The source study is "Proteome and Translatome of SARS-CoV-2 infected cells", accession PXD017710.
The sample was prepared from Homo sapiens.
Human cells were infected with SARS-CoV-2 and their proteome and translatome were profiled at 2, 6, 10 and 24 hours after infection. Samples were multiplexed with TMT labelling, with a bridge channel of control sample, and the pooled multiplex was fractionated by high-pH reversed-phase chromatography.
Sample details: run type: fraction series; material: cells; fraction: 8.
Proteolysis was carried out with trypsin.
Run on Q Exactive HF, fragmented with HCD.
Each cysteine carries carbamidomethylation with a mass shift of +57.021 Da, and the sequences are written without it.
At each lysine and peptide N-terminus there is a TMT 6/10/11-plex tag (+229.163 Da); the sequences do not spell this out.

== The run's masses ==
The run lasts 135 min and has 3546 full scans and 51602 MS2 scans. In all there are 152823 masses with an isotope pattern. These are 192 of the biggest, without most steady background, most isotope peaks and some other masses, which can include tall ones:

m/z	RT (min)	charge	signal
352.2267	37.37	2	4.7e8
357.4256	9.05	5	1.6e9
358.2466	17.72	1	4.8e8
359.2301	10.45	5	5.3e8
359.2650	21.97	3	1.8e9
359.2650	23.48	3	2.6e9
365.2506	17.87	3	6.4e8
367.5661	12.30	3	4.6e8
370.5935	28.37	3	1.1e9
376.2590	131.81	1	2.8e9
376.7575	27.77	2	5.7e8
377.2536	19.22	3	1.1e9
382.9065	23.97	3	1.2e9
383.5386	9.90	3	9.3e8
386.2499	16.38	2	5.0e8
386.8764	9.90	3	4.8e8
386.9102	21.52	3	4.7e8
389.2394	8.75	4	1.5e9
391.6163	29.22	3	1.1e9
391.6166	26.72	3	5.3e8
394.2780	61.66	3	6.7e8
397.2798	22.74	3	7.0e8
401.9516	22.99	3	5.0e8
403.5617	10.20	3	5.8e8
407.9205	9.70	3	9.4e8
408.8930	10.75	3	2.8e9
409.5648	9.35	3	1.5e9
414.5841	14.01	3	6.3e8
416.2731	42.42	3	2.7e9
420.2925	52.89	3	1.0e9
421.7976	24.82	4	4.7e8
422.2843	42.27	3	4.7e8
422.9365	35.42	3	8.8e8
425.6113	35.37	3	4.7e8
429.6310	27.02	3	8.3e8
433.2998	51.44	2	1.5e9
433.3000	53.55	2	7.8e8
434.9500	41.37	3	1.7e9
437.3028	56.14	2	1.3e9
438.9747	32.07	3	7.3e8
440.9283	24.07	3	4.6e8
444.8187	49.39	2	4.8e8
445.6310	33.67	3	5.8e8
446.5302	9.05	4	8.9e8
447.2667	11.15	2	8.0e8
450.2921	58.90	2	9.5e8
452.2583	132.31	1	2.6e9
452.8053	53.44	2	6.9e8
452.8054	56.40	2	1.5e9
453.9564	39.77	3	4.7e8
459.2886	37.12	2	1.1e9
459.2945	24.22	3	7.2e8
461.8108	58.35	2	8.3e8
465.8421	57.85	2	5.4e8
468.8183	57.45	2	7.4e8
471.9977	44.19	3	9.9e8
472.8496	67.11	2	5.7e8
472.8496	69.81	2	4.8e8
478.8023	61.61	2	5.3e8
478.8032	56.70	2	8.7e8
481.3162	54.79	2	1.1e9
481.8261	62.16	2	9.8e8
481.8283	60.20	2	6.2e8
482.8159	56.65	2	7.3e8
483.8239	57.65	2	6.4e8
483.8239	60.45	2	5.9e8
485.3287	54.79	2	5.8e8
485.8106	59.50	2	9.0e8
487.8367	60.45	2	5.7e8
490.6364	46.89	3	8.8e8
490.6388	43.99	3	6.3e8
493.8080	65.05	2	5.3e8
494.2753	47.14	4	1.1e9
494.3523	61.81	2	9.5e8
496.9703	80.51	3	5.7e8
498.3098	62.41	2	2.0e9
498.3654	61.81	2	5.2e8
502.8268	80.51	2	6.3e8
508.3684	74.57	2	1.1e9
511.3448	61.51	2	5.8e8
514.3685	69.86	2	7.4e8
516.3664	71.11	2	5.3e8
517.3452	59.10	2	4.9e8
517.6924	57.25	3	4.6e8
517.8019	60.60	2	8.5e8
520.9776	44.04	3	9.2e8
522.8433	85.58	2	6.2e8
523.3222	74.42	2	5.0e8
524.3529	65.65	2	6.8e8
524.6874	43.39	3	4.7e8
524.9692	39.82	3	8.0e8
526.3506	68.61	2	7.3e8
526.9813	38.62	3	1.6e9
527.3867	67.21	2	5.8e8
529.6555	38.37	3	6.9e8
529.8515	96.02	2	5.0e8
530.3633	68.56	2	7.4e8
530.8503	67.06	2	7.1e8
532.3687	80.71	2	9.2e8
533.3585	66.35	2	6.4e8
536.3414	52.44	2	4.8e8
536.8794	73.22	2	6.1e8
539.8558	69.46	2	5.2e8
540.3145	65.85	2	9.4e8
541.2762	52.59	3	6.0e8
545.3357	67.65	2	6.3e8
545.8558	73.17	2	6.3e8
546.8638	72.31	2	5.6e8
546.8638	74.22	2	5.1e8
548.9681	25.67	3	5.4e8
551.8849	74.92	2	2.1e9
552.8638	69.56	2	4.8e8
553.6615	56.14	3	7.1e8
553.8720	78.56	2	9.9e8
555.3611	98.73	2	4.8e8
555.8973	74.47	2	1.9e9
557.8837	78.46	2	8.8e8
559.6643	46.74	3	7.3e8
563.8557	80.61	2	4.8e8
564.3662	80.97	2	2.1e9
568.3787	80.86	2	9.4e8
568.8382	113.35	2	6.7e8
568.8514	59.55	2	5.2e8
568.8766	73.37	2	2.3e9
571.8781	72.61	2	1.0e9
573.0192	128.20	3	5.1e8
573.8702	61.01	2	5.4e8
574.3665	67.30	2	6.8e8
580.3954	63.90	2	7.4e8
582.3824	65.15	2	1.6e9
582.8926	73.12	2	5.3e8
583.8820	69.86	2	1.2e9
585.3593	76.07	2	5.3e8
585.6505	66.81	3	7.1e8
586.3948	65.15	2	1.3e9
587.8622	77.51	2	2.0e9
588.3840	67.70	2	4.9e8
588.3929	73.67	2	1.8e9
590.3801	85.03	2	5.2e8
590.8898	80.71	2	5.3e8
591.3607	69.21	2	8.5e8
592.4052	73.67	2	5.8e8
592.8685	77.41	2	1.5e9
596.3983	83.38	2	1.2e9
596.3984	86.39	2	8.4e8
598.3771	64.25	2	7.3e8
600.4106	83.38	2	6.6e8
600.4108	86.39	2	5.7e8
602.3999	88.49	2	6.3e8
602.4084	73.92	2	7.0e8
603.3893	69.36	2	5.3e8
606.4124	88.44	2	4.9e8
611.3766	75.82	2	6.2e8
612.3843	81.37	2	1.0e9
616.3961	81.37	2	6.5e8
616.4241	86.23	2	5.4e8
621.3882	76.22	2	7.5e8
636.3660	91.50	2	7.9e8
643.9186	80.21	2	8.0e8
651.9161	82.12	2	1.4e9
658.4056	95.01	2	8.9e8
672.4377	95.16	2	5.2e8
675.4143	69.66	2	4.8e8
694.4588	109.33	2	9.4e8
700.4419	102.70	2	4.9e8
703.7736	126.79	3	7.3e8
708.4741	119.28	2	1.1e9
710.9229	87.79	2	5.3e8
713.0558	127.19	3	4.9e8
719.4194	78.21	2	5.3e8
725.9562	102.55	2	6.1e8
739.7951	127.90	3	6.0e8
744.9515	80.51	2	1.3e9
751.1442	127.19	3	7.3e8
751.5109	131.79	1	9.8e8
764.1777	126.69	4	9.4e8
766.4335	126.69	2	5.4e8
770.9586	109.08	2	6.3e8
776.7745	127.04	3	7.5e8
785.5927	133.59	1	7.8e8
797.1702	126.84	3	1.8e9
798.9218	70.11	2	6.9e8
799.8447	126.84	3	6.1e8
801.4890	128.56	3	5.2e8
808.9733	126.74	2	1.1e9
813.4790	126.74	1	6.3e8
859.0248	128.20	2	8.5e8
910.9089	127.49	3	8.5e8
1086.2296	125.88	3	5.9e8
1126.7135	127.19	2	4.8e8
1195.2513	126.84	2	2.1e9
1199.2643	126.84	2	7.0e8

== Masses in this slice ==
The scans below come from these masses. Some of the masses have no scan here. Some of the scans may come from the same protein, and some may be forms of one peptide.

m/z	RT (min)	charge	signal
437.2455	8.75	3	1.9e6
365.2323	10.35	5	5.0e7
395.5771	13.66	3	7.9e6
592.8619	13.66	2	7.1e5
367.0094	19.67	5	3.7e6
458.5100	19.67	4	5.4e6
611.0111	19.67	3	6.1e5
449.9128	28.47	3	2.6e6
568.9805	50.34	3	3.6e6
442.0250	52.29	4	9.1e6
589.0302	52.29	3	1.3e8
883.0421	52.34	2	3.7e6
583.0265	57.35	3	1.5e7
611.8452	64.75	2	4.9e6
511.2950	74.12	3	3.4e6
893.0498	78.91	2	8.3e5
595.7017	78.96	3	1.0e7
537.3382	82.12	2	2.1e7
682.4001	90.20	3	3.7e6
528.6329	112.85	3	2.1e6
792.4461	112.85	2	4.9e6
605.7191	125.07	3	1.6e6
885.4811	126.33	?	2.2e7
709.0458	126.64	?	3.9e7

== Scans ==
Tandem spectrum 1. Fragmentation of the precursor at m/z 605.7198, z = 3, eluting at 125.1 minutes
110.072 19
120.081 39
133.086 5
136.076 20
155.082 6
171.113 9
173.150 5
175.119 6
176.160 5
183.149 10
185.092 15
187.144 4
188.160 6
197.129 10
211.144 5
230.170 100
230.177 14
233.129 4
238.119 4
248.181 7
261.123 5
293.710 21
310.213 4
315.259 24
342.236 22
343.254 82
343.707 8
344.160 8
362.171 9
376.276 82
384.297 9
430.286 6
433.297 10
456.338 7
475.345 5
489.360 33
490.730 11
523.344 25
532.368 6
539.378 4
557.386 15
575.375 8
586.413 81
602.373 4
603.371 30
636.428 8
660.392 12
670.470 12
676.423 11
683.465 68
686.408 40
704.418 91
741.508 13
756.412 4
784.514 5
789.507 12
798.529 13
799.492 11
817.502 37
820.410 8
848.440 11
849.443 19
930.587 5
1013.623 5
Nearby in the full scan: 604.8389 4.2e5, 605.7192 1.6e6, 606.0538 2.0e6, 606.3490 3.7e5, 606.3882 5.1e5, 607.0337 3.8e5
Match: LPYTIITTPPLK
Confidence: 0.99
Source protein: Apolipoprotein B-100 (APOB, P04114)
Fragment ions: y1 376.276, y2 489.360, y3 586.413, y3++ 293.710, y4 683.465, y4++ 342.236, y5 784.514, b1 343.254, b3 603.371, b4 704.418, b5 817.502, b6 930.587, b4-H2O 686.408, b5-H2O 799.492, b7-H2O 1013.623, a1 315.259, a3 575.375, a4 676.423, a5 789.507, int(PL-CO) 183.149, int(PL) 211.144, int(PY-CO) 233.129, int(PY) 261.123, int(PYT-H2O) 344.160, int(PYT) 362.171, Imm-Y 136.076, intact tag 230.170
Likely interfering peptide: IITLAGPTNAIFK (3+, m/z 606.38): b2 456.338, y2 523.344, b3 557.386, y3 636.428, b4 670.470, b5 741.508, b6 798.529

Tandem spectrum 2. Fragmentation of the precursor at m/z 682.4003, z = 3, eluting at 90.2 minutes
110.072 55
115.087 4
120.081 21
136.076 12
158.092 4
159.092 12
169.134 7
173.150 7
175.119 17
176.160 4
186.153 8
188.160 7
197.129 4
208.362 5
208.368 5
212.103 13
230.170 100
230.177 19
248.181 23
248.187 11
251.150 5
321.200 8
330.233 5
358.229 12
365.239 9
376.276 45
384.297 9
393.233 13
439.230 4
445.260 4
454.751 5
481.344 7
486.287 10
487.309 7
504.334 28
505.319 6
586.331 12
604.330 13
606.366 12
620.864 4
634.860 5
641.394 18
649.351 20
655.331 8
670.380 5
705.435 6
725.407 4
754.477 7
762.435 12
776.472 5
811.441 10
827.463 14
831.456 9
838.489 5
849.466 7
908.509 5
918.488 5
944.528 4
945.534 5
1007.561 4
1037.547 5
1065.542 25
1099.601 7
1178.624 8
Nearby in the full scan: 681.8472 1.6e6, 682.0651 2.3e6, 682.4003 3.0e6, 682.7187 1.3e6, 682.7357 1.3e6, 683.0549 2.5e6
Match: QSFGLSSELLLHQK
Confidence: 0.99
Source protein: Zinc finger protein 629 (ZNF629, Q9UEG4)
Fragment ions: y1 376.276, y2 504.334, y3 641.394, y3++ 321.200, y4 754.477, b1 358.229, b2 445.260, b4 649.351, b5 762.435, b6 849.466, b8 1065.542, b9 1178.624, y2-NH3 487.309, b6-H2O 831.456, b7-H2O 918.488, a1 330.233, a8 1037.547, Imm-H 110.072, Imm-F 120.081, intact tag 230.170

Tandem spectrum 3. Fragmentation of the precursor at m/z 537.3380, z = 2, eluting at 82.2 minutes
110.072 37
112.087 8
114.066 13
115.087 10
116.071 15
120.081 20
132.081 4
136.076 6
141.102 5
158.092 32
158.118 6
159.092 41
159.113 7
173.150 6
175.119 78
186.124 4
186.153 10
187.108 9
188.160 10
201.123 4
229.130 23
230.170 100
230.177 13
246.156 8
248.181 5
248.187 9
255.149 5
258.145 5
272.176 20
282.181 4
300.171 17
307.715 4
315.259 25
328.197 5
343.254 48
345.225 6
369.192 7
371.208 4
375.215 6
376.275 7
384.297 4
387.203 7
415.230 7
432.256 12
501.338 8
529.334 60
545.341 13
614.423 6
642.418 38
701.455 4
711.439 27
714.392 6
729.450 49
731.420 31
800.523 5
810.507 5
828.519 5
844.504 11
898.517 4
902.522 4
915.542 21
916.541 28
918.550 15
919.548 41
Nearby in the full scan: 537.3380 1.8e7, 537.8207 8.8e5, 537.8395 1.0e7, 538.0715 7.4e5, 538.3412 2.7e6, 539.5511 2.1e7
Match: LWISVAR
Confidence: 0.99
Source protein: 116 kDa U5 small nuclear ribonucleoprotein component (EFTUD2, Q15029)
Fragment ions: y1 175.119, y2 246.156, y3 345.225, y4 432.256, y5 545.341, y6 731.420, b1 343.254, b2 529.334, b3 642.418, b4 729.450, b5 828.519, y1-NH3 158.092, y2-NH3 229.130, y3-NH3 328.197, y4-NH3 415.230, y6-NH3 714.392, b4-H2O 711.439, b5-H2O 810.507, a1 315.259, a2 501.338, a3 614.423, a4 701.455, a5 800.523, int(SV-CO) 159.113, int(SV) 187.108, int(IS) 201.123, int(SVA) 258.145, int(WI-CO) 272.176, int(WI) 300.171, int(WIS-H2O) 369.192, int(WIS) 387.203, Imm-R-NH3 112.087, Imm-W 159.092, intact tag 230.170

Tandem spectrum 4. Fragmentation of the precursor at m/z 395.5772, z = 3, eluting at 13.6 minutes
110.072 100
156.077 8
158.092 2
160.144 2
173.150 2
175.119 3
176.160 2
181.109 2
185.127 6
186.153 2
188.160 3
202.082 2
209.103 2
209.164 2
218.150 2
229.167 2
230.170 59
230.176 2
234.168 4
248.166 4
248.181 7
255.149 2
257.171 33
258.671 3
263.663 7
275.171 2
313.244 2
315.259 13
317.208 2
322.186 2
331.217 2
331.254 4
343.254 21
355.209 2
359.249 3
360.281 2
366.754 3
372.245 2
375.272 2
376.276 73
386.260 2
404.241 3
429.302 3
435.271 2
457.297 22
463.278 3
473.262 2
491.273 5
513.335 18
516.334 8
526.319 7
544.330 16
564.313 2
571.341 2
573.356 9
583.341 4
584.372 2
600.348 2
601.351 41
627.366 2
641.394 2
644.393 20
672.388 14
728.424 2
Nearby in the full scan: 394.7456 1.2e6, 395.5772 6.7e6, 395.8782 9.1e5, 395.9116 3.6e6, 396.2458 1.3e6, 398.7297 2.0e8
Match: INSGAHK
Confidence: 0.99
Source protein: Apolipoprotein B-100 (APOB, P04114)
Fragment ions: y1 376.276, y2 513.335, y2++ 257.171, y3 584.372, y4 641.394, y5 728.424, b1 343.254, b2 457.297, b3 544.330, b4 601.351, b5 672.388, y1-NH3 359.249, b3-H2O 526.319, b4-H2O 583.341, a1 315.259, a2 429.302, a3 516.334, a4 573.356, a5 644.393, int(AH-CO) 181.109, int(NS) 202.082, int(AH) 209.103, Imm-H 110.072, intact tag 230.170

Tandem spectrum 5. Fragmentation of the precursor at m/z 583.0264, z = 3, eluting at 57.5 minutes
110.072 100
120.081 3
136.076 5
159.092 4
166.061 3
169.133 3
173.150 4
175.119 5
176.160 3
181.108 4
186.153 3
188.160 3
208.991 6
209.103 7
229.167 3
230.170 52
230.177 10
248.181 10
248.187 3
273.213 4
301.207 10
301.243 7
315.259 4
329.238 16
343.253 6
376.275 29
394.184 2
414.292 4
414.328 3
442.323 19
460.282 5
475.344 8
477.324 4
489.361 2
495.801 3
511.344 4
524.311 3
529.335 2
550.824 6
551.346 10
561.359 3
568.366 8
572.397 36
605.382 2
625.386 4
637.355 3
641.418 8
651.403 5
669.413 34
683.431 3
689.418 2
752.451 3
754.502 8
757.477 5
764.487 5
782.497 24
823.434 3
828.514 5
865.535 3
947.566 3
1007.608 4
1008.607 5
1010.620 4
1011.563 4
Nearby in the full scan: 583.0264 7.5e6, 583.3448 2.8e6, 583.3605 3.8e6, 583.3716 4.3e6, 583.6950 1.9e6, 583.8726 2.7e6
Match: VLS(-18.01)GTIHAGQPVK
Confidence: 0.85
Alternatives: something else [0.15]
Source protein: 116 kDa U5 small nuclear ribonucleoprotein component (EFTUD2, Q15029)
Fragment ions: y1 376.275, y2 475.344, y3 572.397, y5 757.477, y6 828.514, b1 329.238, b2 442.323, b3 511.344, b4 568.366, b5 669.413, b6 782.497, b7++ 460.282, b8++ 495.801, b9++ 524.311, y4-NH3 683.431, b5-H2O 651.403, b6-H2O 764.487, a1 301.243, a2 414.328, a5 641.418, a6 754.502, int(HA-CO) 181.108, int(HA) 209.103, int(HAGQ) 394.184, Imm-H 110.072, intact tag 230.170

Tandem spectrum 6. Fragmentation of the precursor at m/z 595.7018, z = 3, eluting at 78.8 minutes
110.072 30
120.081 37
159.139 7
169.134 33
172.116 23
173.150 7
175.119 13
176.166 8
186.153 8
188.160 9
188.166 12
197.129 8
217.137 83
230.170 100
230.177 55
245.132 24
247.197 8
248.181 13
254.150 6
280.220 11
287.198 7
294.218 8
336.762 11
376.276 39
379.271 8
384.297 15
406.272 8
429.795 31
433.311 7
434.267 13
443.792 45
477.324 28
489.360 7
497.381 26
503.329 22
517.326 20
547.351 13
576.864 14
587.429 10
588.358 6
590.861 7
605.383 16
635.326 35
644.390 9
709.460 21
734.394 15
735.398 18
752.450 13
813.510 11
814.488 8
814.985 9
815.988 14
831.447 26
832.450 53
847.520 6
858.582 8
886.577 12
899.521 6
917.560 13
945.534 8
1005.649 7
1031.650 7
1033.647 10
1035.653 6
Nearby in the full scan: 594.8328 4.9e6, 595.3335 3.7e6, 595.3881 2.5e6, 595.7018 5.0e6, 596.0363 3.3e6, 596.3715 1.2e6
Match: KLGEFFQTK
Confidence: 0.99
Source protein: 116 kDa U5 small nuclear ribonucleoprotein component (EFTUD2, Q15029)
Fragment ions: y1 376.276, y2 477.324, y3 605.383, y4 752.450, y5 899.521, b1 587.429, b1++ 294.218, b3++ 379.271, b4 886.577, b4++ 443.792, b5 1033.647, b5++ 517.326, b6++ 590.861, y3-NH3 588.358, a4 858.582, a5 1005.649, Imm-F 120.081, intact tag 230.170

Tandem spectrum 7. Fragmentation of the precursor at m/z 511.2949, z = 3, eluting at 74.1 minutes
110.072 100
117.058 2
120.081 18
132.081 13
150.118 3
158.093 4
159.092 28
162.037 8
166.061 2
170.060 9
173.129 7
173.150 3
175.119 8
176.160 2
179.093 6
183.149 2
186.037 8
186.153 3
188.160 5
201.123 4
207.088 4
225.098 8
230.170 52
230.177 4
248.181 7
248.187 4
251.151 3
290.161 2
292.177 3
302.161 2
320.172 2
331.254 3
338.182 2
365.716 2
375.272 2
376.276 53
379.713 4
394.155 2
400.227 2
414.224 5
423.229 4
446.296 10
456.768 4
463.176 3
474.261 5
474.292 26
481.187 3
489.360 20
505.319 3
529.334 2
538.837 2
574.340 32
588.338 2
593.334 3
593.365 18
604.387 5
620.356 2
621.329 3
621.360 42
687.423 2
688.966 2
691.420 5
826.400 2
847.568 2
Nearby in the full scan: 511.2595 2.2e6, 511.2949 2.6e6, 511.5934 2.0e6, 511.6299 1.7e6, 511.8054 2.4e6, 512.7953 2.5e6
Match: not identified

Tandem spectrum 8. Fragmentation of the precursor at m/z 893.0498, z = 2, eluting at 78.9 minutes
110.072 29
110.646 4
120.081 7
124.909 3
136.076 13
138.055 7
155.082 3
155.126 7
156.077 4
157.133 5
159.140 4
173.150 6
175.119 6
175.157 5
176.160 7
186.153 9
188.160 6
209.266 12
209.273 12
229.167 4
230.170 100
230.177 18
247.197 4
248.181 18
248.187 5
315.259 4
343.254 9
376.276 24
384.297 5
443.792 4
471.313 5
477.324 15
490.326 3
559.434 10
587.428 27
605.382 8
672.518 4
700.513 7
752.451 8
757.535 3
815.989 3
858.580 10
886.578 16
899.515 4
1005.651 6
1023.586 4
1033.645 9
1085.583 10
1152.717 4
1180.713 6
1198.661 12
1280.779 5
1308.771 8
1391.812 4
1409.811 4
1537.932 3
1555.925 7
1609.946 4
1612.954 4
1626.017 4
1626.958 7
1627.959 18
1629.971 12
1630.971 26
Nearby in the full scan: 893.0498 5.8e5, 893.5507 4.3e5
Same neutral mass as scan 6, in a different charge state and at about the same time. The peaks in common include that scan's b4, b4++, b5, y1, y2, y3, y4 and y5.
Match: KLGEFFQTK
Confidence: 0.99
Source protein: 116 kDa U5 small nuclear ribonucleoprotein component (EFTUD2, Q15029)
Fragment ions: y1 376.276, y2 477.324, y3 605.382, y4 752.451, y5 899.515, y7 1085.583, y8 1198.661, b1 587.428, b2 700.513, b3 757.535, b4 886.578, b4++ 443.792, b5 1033.645, b6 1180.713, b7 1308.771, b8 1409.811, b8-H2O 1391.812, a1 559.434, a2 672.518, a4 858.580, a5 1005.651, a6 1152.717, a7 1280.779, Imm-F 120.081, intact tag 230.170

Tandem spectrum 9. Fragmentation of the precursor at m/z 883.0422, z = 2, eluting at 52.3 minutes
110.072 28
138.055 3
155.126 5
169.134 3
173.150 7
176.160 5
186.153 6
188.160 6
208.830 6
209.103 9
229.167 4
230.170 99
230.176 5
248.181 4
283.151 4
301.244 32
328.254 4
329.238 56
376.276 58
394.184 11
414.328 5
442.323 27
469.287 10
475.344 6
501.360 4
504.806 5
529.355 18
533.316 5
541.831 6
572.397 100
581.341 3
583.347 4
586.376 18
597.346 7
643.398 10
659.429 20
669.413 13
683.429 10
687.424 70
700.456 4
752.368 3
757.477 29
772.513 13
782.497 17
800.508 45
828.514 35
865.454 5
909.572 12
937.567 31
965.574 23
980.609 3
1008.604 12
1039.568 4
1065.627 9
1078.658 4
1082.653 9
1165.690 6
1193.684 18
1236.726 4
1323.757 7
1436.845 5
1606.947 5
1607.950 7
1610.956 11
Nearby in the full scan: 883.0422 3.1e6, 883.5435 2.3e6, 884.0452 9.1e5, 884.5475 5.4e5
Compared with scan 5, this peptide measures about 18.01 Da heavier. Shared peaks include that scan's b1, b2, y1, y2, y3, y5 and y6. Moved by the same mass, divided by the ion's charge: scan 5's b3 to 529.355, b4 to 586.376, b5 to 687.424, b6 to 800.508, b7++ to 469.287.
Match: VLSGTIHAGQPVK
Confidence: 0.99
Source protein: 116 kDa U5 small nuclear ribonucleoprotein component (EFTUD2, Q15029)
Fragment ions: y1 376.276, y2 475.344, y3 572.397, y4 700.456, y5 757.477, y6 828.514, y7 965.574, y8 1078.658, y10 1236.726, y11 1323.757, y12 1436.845, b1 329.238, b2 442.323, b3 529.355, b4 586.376, b5 687.424, b6 800.508, b7 937.567, b7++ 469.287, b8 1008.604, b8++ 504.806, b9 1065.627, b9++ 533.316, b10 1193.684, b10++ 597.346, y4-NH3 683.429, b5-H2O 669.413, b6-H2O 782.497, a1 301.244, a2 414.328, a3 501.360, a5 659.429, a6 772.513, a7 909.572, a8 980.609, a10 1165.690, int(HA) 209.103, int(HAGQ) 394.184, Imm-H 110.072, intact tag 230.170

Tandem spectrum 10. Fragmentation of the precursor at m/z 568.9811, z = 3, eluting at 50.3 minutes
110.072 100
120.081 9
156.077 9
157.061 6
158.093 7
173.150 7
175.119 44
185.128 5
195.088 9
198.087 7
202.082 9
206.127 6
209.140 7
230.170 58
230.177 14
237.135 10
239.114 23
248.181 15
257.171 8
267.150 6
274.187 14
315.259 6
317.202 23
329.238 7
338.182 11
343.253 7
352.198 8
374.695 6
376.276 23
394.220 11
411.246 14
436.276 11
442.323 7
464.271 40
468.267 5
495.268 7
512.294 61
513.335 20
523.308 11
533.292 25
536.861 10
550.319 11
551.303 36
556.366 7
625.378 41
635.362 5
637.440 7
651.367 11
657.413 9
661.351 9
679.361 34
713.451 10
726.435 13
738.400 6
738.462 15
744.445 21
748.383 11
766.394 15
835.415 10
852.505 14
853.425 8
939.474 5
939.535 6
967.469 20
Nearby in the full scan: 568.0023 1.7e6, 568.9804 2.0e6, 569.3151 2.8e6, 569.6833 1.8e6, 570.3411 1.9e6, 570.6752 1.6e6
Match: SFSQSSNLITHVR
Confidence: 0.99
Source protein: Zinc finger protein 629 (ZNF629, Q9UEG4)
Fragment ions: y1 175.119, y2 274.187, y3 411.246, y3++ 206.127, y4 512.294, y5 625.378, y6 738.462, y7 852.505, y8 939.535, b1 317.202, b2 464.271, b3 551.303, b4 679.361, b5 766.394, b6 853.425, b7 967.469, y1-NH3 158.093, y3-NH3 394.220, y4-NH3 495.268, b3-H2O 533.292, b4-H2O 661.351, b5-H2O 748.383, b6-H2O 835.415, a2 436.276, a3 523.308, a4 651.367, a5 738.400, a7 939.474, int(SN) 202.082, int(HV-CO) 209.140, int(HV) 237.135, int(TH) 239.114, int(THV) 338.182, int(ITH) 352.198, Imm-H 110.072, Imm-F 120.081, intact tag 230.170

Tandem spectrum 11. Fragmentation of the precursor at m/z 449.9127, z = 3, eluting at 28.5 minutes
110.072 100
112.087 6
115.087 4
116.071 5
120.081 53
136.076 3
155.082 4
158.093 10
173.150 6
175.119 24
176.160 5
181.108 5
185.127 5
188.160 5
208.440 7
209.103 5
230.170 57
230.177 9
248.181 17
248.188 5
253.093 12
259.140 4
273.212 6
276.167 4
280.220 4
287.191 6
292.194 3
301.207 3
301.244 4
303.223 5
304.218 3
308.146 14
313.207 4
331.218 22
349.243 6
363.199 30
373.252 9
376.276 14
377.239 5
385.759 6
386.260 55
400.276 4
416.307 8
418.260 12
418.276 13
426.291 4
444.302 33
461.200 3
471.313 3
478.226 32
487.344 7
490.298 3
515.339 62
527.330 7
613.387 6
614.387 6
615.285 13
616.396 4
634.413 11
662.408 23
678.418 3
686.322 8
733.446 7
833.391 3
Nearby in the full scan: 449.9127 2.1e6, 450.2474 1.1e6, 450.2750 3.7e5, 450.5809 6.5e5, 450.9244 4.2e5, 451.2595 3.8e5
Match: TIAFAHDSTR
Confidence: 0.99
Source protein: Pumilio homolog 3 (PUM3, Q15397)
Fragment ions: y1 175.119, y2 276.167, y3 363.199, y4 478.226, y5 615.285, y5++ 308.146, y6 686.322, y7 833.391, b1 331.218, b2 444.302, b3 515.339, b4 662.408, b5 733.446, y1-NH3 158.093, y2-NH3 259.140, y4-NH3 461.200, b2-H2O 426.291, a1 303.223, a2 416.307, a3 487.344, a4 634.413, int(AH-CO) 181.108, int(IA) 185.127, int(AH) 209.103, int(HD) 253.093, Imm-H 110.072, Imm-R-NH3 112.087, Imm-F 120.081, intact tag 230.170

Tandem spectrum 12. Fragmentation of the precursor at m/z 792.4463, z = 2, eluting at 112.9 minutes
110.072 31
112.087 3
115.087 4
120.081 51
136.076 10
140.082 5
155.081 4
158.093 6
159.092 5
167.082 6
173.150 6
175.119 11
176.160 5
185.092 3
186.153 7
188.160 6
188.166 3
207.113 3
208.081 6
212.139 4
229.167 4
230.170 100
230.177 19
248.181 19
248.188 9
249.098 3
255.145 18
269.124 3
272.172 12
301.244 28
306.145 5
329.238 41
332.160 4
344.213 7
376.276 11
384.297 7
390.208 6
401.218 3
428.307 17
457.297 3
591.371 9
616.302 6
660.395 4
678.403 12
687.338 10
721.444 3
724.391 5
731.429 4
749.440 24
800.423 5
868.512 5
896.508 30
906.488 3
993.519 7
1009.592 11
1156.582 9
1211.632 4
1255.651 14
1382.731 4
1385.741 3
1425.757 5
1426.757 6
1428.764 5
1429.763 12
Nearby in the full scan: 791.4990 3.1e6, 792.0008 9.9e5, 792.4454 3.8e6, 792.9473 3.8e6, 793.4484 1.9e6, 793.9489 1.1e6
Match: VVYSAFLMATPR
Confidence: 0.99
Source protein: 116 kDa U5 small nuclear ribonucleoprotein component (EFTUD2, Q15029)
Fragment ions: y1 175.119, y2 272.172, y8 906.488, y9 993.519, y10 1156.582, y11 1255.651, b1 329.238, b2 428.307, b3 591.371, b4 678.403, b5 749.440, b6 896.508, b7 1009.592, y1-NH3 158.093, y2-NH3 255.145, b4-H2O 660.395, b5-H2O 731.429, a1 301.244, a5 721.444, a6 868.512, int(SAF) 306.145, Imm-R-NH3 112.087, Imm-F 120.081, Imm-Y 136.076, intact tag 230.170

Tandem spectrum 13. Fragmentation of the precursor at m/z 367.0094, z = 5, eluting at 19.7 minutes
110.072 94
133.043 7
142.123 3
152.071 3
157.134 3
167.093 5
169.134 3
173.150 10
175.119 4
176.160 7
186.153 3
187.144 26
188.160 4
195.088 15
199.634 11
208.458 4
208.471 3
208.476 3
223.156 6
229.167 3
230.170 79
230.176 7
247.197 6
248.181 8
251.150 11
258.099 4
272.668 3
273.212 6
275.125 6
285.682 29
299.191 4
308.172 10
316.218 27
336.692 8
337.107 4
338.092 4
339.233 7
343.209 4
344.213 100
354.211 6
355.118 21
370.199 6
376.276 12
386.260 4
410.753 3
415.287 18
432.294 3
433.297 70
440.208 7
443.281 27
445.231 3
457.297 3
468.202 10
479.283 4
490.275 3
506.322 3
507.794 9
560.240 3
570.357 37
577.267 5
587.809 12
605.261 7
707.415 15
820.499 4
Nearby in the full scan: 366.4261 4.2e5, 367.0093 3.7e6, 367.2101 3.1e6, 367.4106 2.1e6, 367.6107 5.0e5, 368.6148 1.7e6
Match: NVTLCGHLHHGK
Confidence: 0.99
Source protein: 116 kDa U5 small nuclear ribonucleoprotein component (EFTUD2, Q15029)
Fragment ions: y1 376.276, y2 433.297, y3 570.357, y3++ 285.682, y4 707.415, y4++ 354.211, y5 820.499, y5++ 410.753, y6++ 479.283, y7++ 507.794, y8++ 587.809, b1 344.213, b2 443.281, a1 316.218, a2 415.287, int(GH-CO) 167.093, int(GH) 195.088, int(HL-CO) 223.156, int(HL) 251.150, int(HH) 275.125, int(GHL) 308.172, int(CGH) 355.118, int(GHLH) 445.231, int(LCGH) 468.202, Imm-H 110.072, Imm-C(cam) 133.043, intact tag 230.170

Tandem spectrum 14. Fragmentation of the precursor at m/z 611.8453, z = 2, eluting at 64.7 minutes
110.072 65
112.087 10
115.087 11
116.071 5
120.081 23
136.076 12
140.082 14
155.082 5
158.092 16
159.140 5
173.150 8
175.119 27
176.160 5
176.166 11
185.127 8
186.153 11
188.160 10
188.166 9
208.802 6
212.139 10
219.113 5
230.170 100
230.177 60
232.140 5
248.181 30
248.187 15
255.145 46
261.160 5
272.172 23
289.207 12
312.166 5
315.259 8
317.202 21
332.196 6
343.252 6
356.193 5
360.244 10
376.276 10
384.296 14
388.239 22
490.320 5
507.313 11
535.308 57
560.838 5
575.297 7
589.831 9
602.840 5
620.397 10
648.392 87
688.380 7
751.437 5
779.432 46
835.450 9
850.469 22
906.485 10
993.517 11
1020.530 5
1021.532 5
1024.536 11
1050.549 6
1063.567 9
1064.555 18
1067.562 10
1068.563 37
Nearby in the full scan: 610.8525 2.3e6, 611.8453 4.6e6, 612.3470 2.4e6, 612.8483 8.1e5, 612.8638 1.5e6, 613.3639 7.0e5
Compared with scan 12, this peptide measures about 361.20 Da lighter. The peaks in common include that scan's y1, y2 and y8. Shifted by that mass: that scan's b4 to 317.202 (b1 here), b5 to 388.239 (b2 here), b6 to 535.308 (b3 here), b7 to 648.392 (b4 here).
Match: SAFLMATPR
Confidence: 0.99
Source protein: 116 kDa U5 small nuclear ribonucleoprotein component (EFTUD2, Q15029)
Fragment ions: y1 175.119, y2 272.172, y5 575.297, y6 688.380, y7 835.450, y8 906.485, b1 317.202, b2 388.239, b3 535.308, b4 648.392, b5 779.432, b6 850.469, y1-NH3 158.092, y2-NH3 255.145, y3-NH3 356.193, a1 289.207, a2 360.244, a3 507.313, a4 620.397, a5 751.437, p-H2O++ 602.840, int(AF) 219.113, int(FL) 261.160, int(AFL) 332.196, Imm-R-NH3 112.087, Imm-F 120.081, intact tag 230.170

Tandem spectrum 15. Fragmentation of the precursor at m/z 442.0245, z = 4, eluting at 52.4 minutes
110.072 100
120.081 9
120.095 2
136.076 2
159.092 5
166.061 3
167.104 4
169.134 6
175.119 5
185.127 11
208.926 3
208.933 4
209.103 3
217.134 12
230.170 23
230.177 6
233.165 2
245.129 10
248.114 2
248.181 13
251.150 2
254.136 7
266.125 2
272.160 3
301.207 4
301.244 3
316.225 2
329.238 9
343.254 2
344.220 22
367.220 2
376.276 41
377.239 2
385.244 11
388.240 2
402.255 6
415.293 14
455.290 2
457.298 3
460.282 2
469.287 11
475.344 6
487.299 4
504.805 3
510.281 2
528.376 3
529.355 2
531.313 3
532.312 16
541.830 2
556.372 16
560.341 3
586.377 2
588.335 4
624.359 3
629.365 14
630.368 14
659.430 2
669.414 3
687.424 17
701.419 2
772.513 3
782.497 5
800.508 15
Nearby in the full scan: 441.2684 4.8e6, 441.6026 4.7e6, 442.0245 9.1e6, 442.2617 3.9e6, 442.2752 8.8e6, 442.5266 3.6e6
Same neutral mass as scan 9, at another charge and at about the same time. Recurring here: that scan's b3, b4, b5, b6, b7++, b8++, y1 and y2.
Match: VLSGTIHAGQPVK
Confidence: 0.99
Source protein: 116 kDa U5 small nuclear ribonucleoprotein component (EFTUD2, Q15029)
Fragment ions: y1 376.276, y2 475.344, b1 329.238, b3 529.355, b4 586.377, b5 687.424, b6 800.508, b7++ 469.287, b8++ 504.805, b5-H2O 669.414, b6-H2O 782.497, b7-H2O++ 460.282, b10-H2O++ 588.335, a1 301.244, a5 659.430, a6 772.513, int(HA) 209.103, int(IH) 251.150, int(HAG) 266.125, int(GTI) 272.160, Imm-H 110.072, intact tag 230.170

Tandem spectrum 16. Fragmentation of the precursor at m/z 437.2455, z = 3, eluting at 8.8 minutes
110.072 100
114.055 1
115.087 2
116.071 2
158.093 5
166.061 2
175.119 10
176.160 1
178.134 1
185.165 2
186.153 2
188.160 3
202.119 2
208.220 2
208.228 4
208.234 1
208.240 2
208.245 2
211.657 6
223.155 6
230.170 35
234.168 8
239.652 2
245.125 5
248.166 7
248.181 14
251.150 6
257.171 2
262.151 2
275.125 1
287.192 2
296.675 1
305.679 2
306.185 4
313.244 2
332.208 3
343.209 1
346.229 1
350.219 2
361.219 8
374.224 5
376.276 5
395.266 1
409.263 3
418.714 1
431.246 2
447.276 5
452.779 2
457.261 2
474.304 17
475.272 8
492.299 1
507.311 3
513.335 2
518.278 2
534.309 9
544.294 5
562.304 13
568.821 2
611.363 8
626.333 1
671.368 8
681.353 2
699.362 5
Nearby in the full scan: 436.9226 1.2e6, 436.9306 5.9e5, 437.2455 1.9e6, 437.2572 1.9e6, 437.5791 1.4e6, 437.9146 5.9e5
Match: GSTSHHLVSR
Confidence: 0.99
Source protein: Apolipoprotein B-100 (APOB, P04114)
Fragment ions: y1 175.119, y2 262.151, y3 361.219, y4 474.304, y5 611.363, y5++ 306.185, b1 287.192, b2 374.224, b3 475.272, b4 562.304, b5 699.362, b6++ 418.714, y1-NH3 158.093, y2-NH3 245.125, y3-H2O 343.209, b3-H2O 457.261, b4-H2O 544.294, b5-H2O 681.353, a2 346.229, a3 447.276, a4 534.309, a5 671.368, int(HL-CO) 223.155, int(HL) 251.150, int(HH) 275.125, int(HLV) 350.219, Imm-H 110.072, intact tag 230.170

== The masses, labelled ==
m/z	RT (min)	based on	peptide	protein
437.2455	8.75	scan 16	GSTSHHLVSR	APOB
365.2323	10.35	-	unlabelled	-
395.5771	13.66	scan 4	INSGAHK	APOB
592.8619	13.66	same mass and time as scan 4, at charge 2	INSGAHK	APOB
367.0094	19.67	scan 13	NVTLCGHLHHGK	EFTUD2
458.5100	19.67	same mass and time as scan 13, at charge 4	NVTLCGHLHHGK	EFTUD2
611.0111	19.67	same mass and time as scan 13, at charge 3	NVTLCGHLHHGK	EFTUD2
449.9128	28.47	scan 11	TIAFAHDSTR	PUM3
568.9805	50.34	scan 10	SFSQSSNLITHVR	ZNF629
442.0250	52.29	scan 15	VLSGTIHAGQPVK	EFTUD2
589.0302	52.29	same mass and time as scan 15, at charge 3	VLSGTIHAGQPVK	EFTUD2
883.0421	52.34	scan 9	VLSGTIHAGQPVK	EFTUD2
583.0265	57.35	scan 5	VLS(-18.01)GTIHAGQPVK	EFTUD2
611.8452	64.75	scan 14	SAFLMATPR	EFTUD2
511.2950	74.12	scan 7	unlabelled	-
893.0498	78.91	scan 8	KLGEFFQTK	EFTUD2
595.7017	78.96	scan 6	KLGEFFQTK	EFTUD2
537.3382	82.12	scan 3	LWISVAR	EFTUD2
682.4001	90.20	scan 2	QSFGLSSELLLHQK	ZNF629
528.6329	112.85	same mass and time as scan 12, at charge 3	VVYSAFLMATPR	EFTUD2
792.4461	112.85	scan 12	VVYSAFLMATPR	EFTUD2
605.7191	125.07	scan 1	LPYTIITTPPLK	APOB
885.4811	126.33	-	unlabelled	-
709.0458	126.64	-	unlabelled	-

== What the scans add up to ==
- Scans 1, 4 and 16: 3 peptides of Apolipoprotein B-100 (APOB, P04114). These scans cover residues 1636-1642, 1948-1957 and 3137-3148 of its 4563 residues.
- Scans 2 and 10: 2 peptides of Zinc finger protein 629 (ZNF629, Q9UEG4). These scans cover residues 494-506 and 721-734 of its 869 residues.
- Scans 3, 5, 6, 8, 9, 12, 13, 14 and 15: 6 peptides of 116 kDa U5 small nuclear ribonucleoprotein component (EFTUD2, Q15029). These scans cover residues 131-142, 496-508, 530-536, 713-721 and 815-826 of its 972 residues.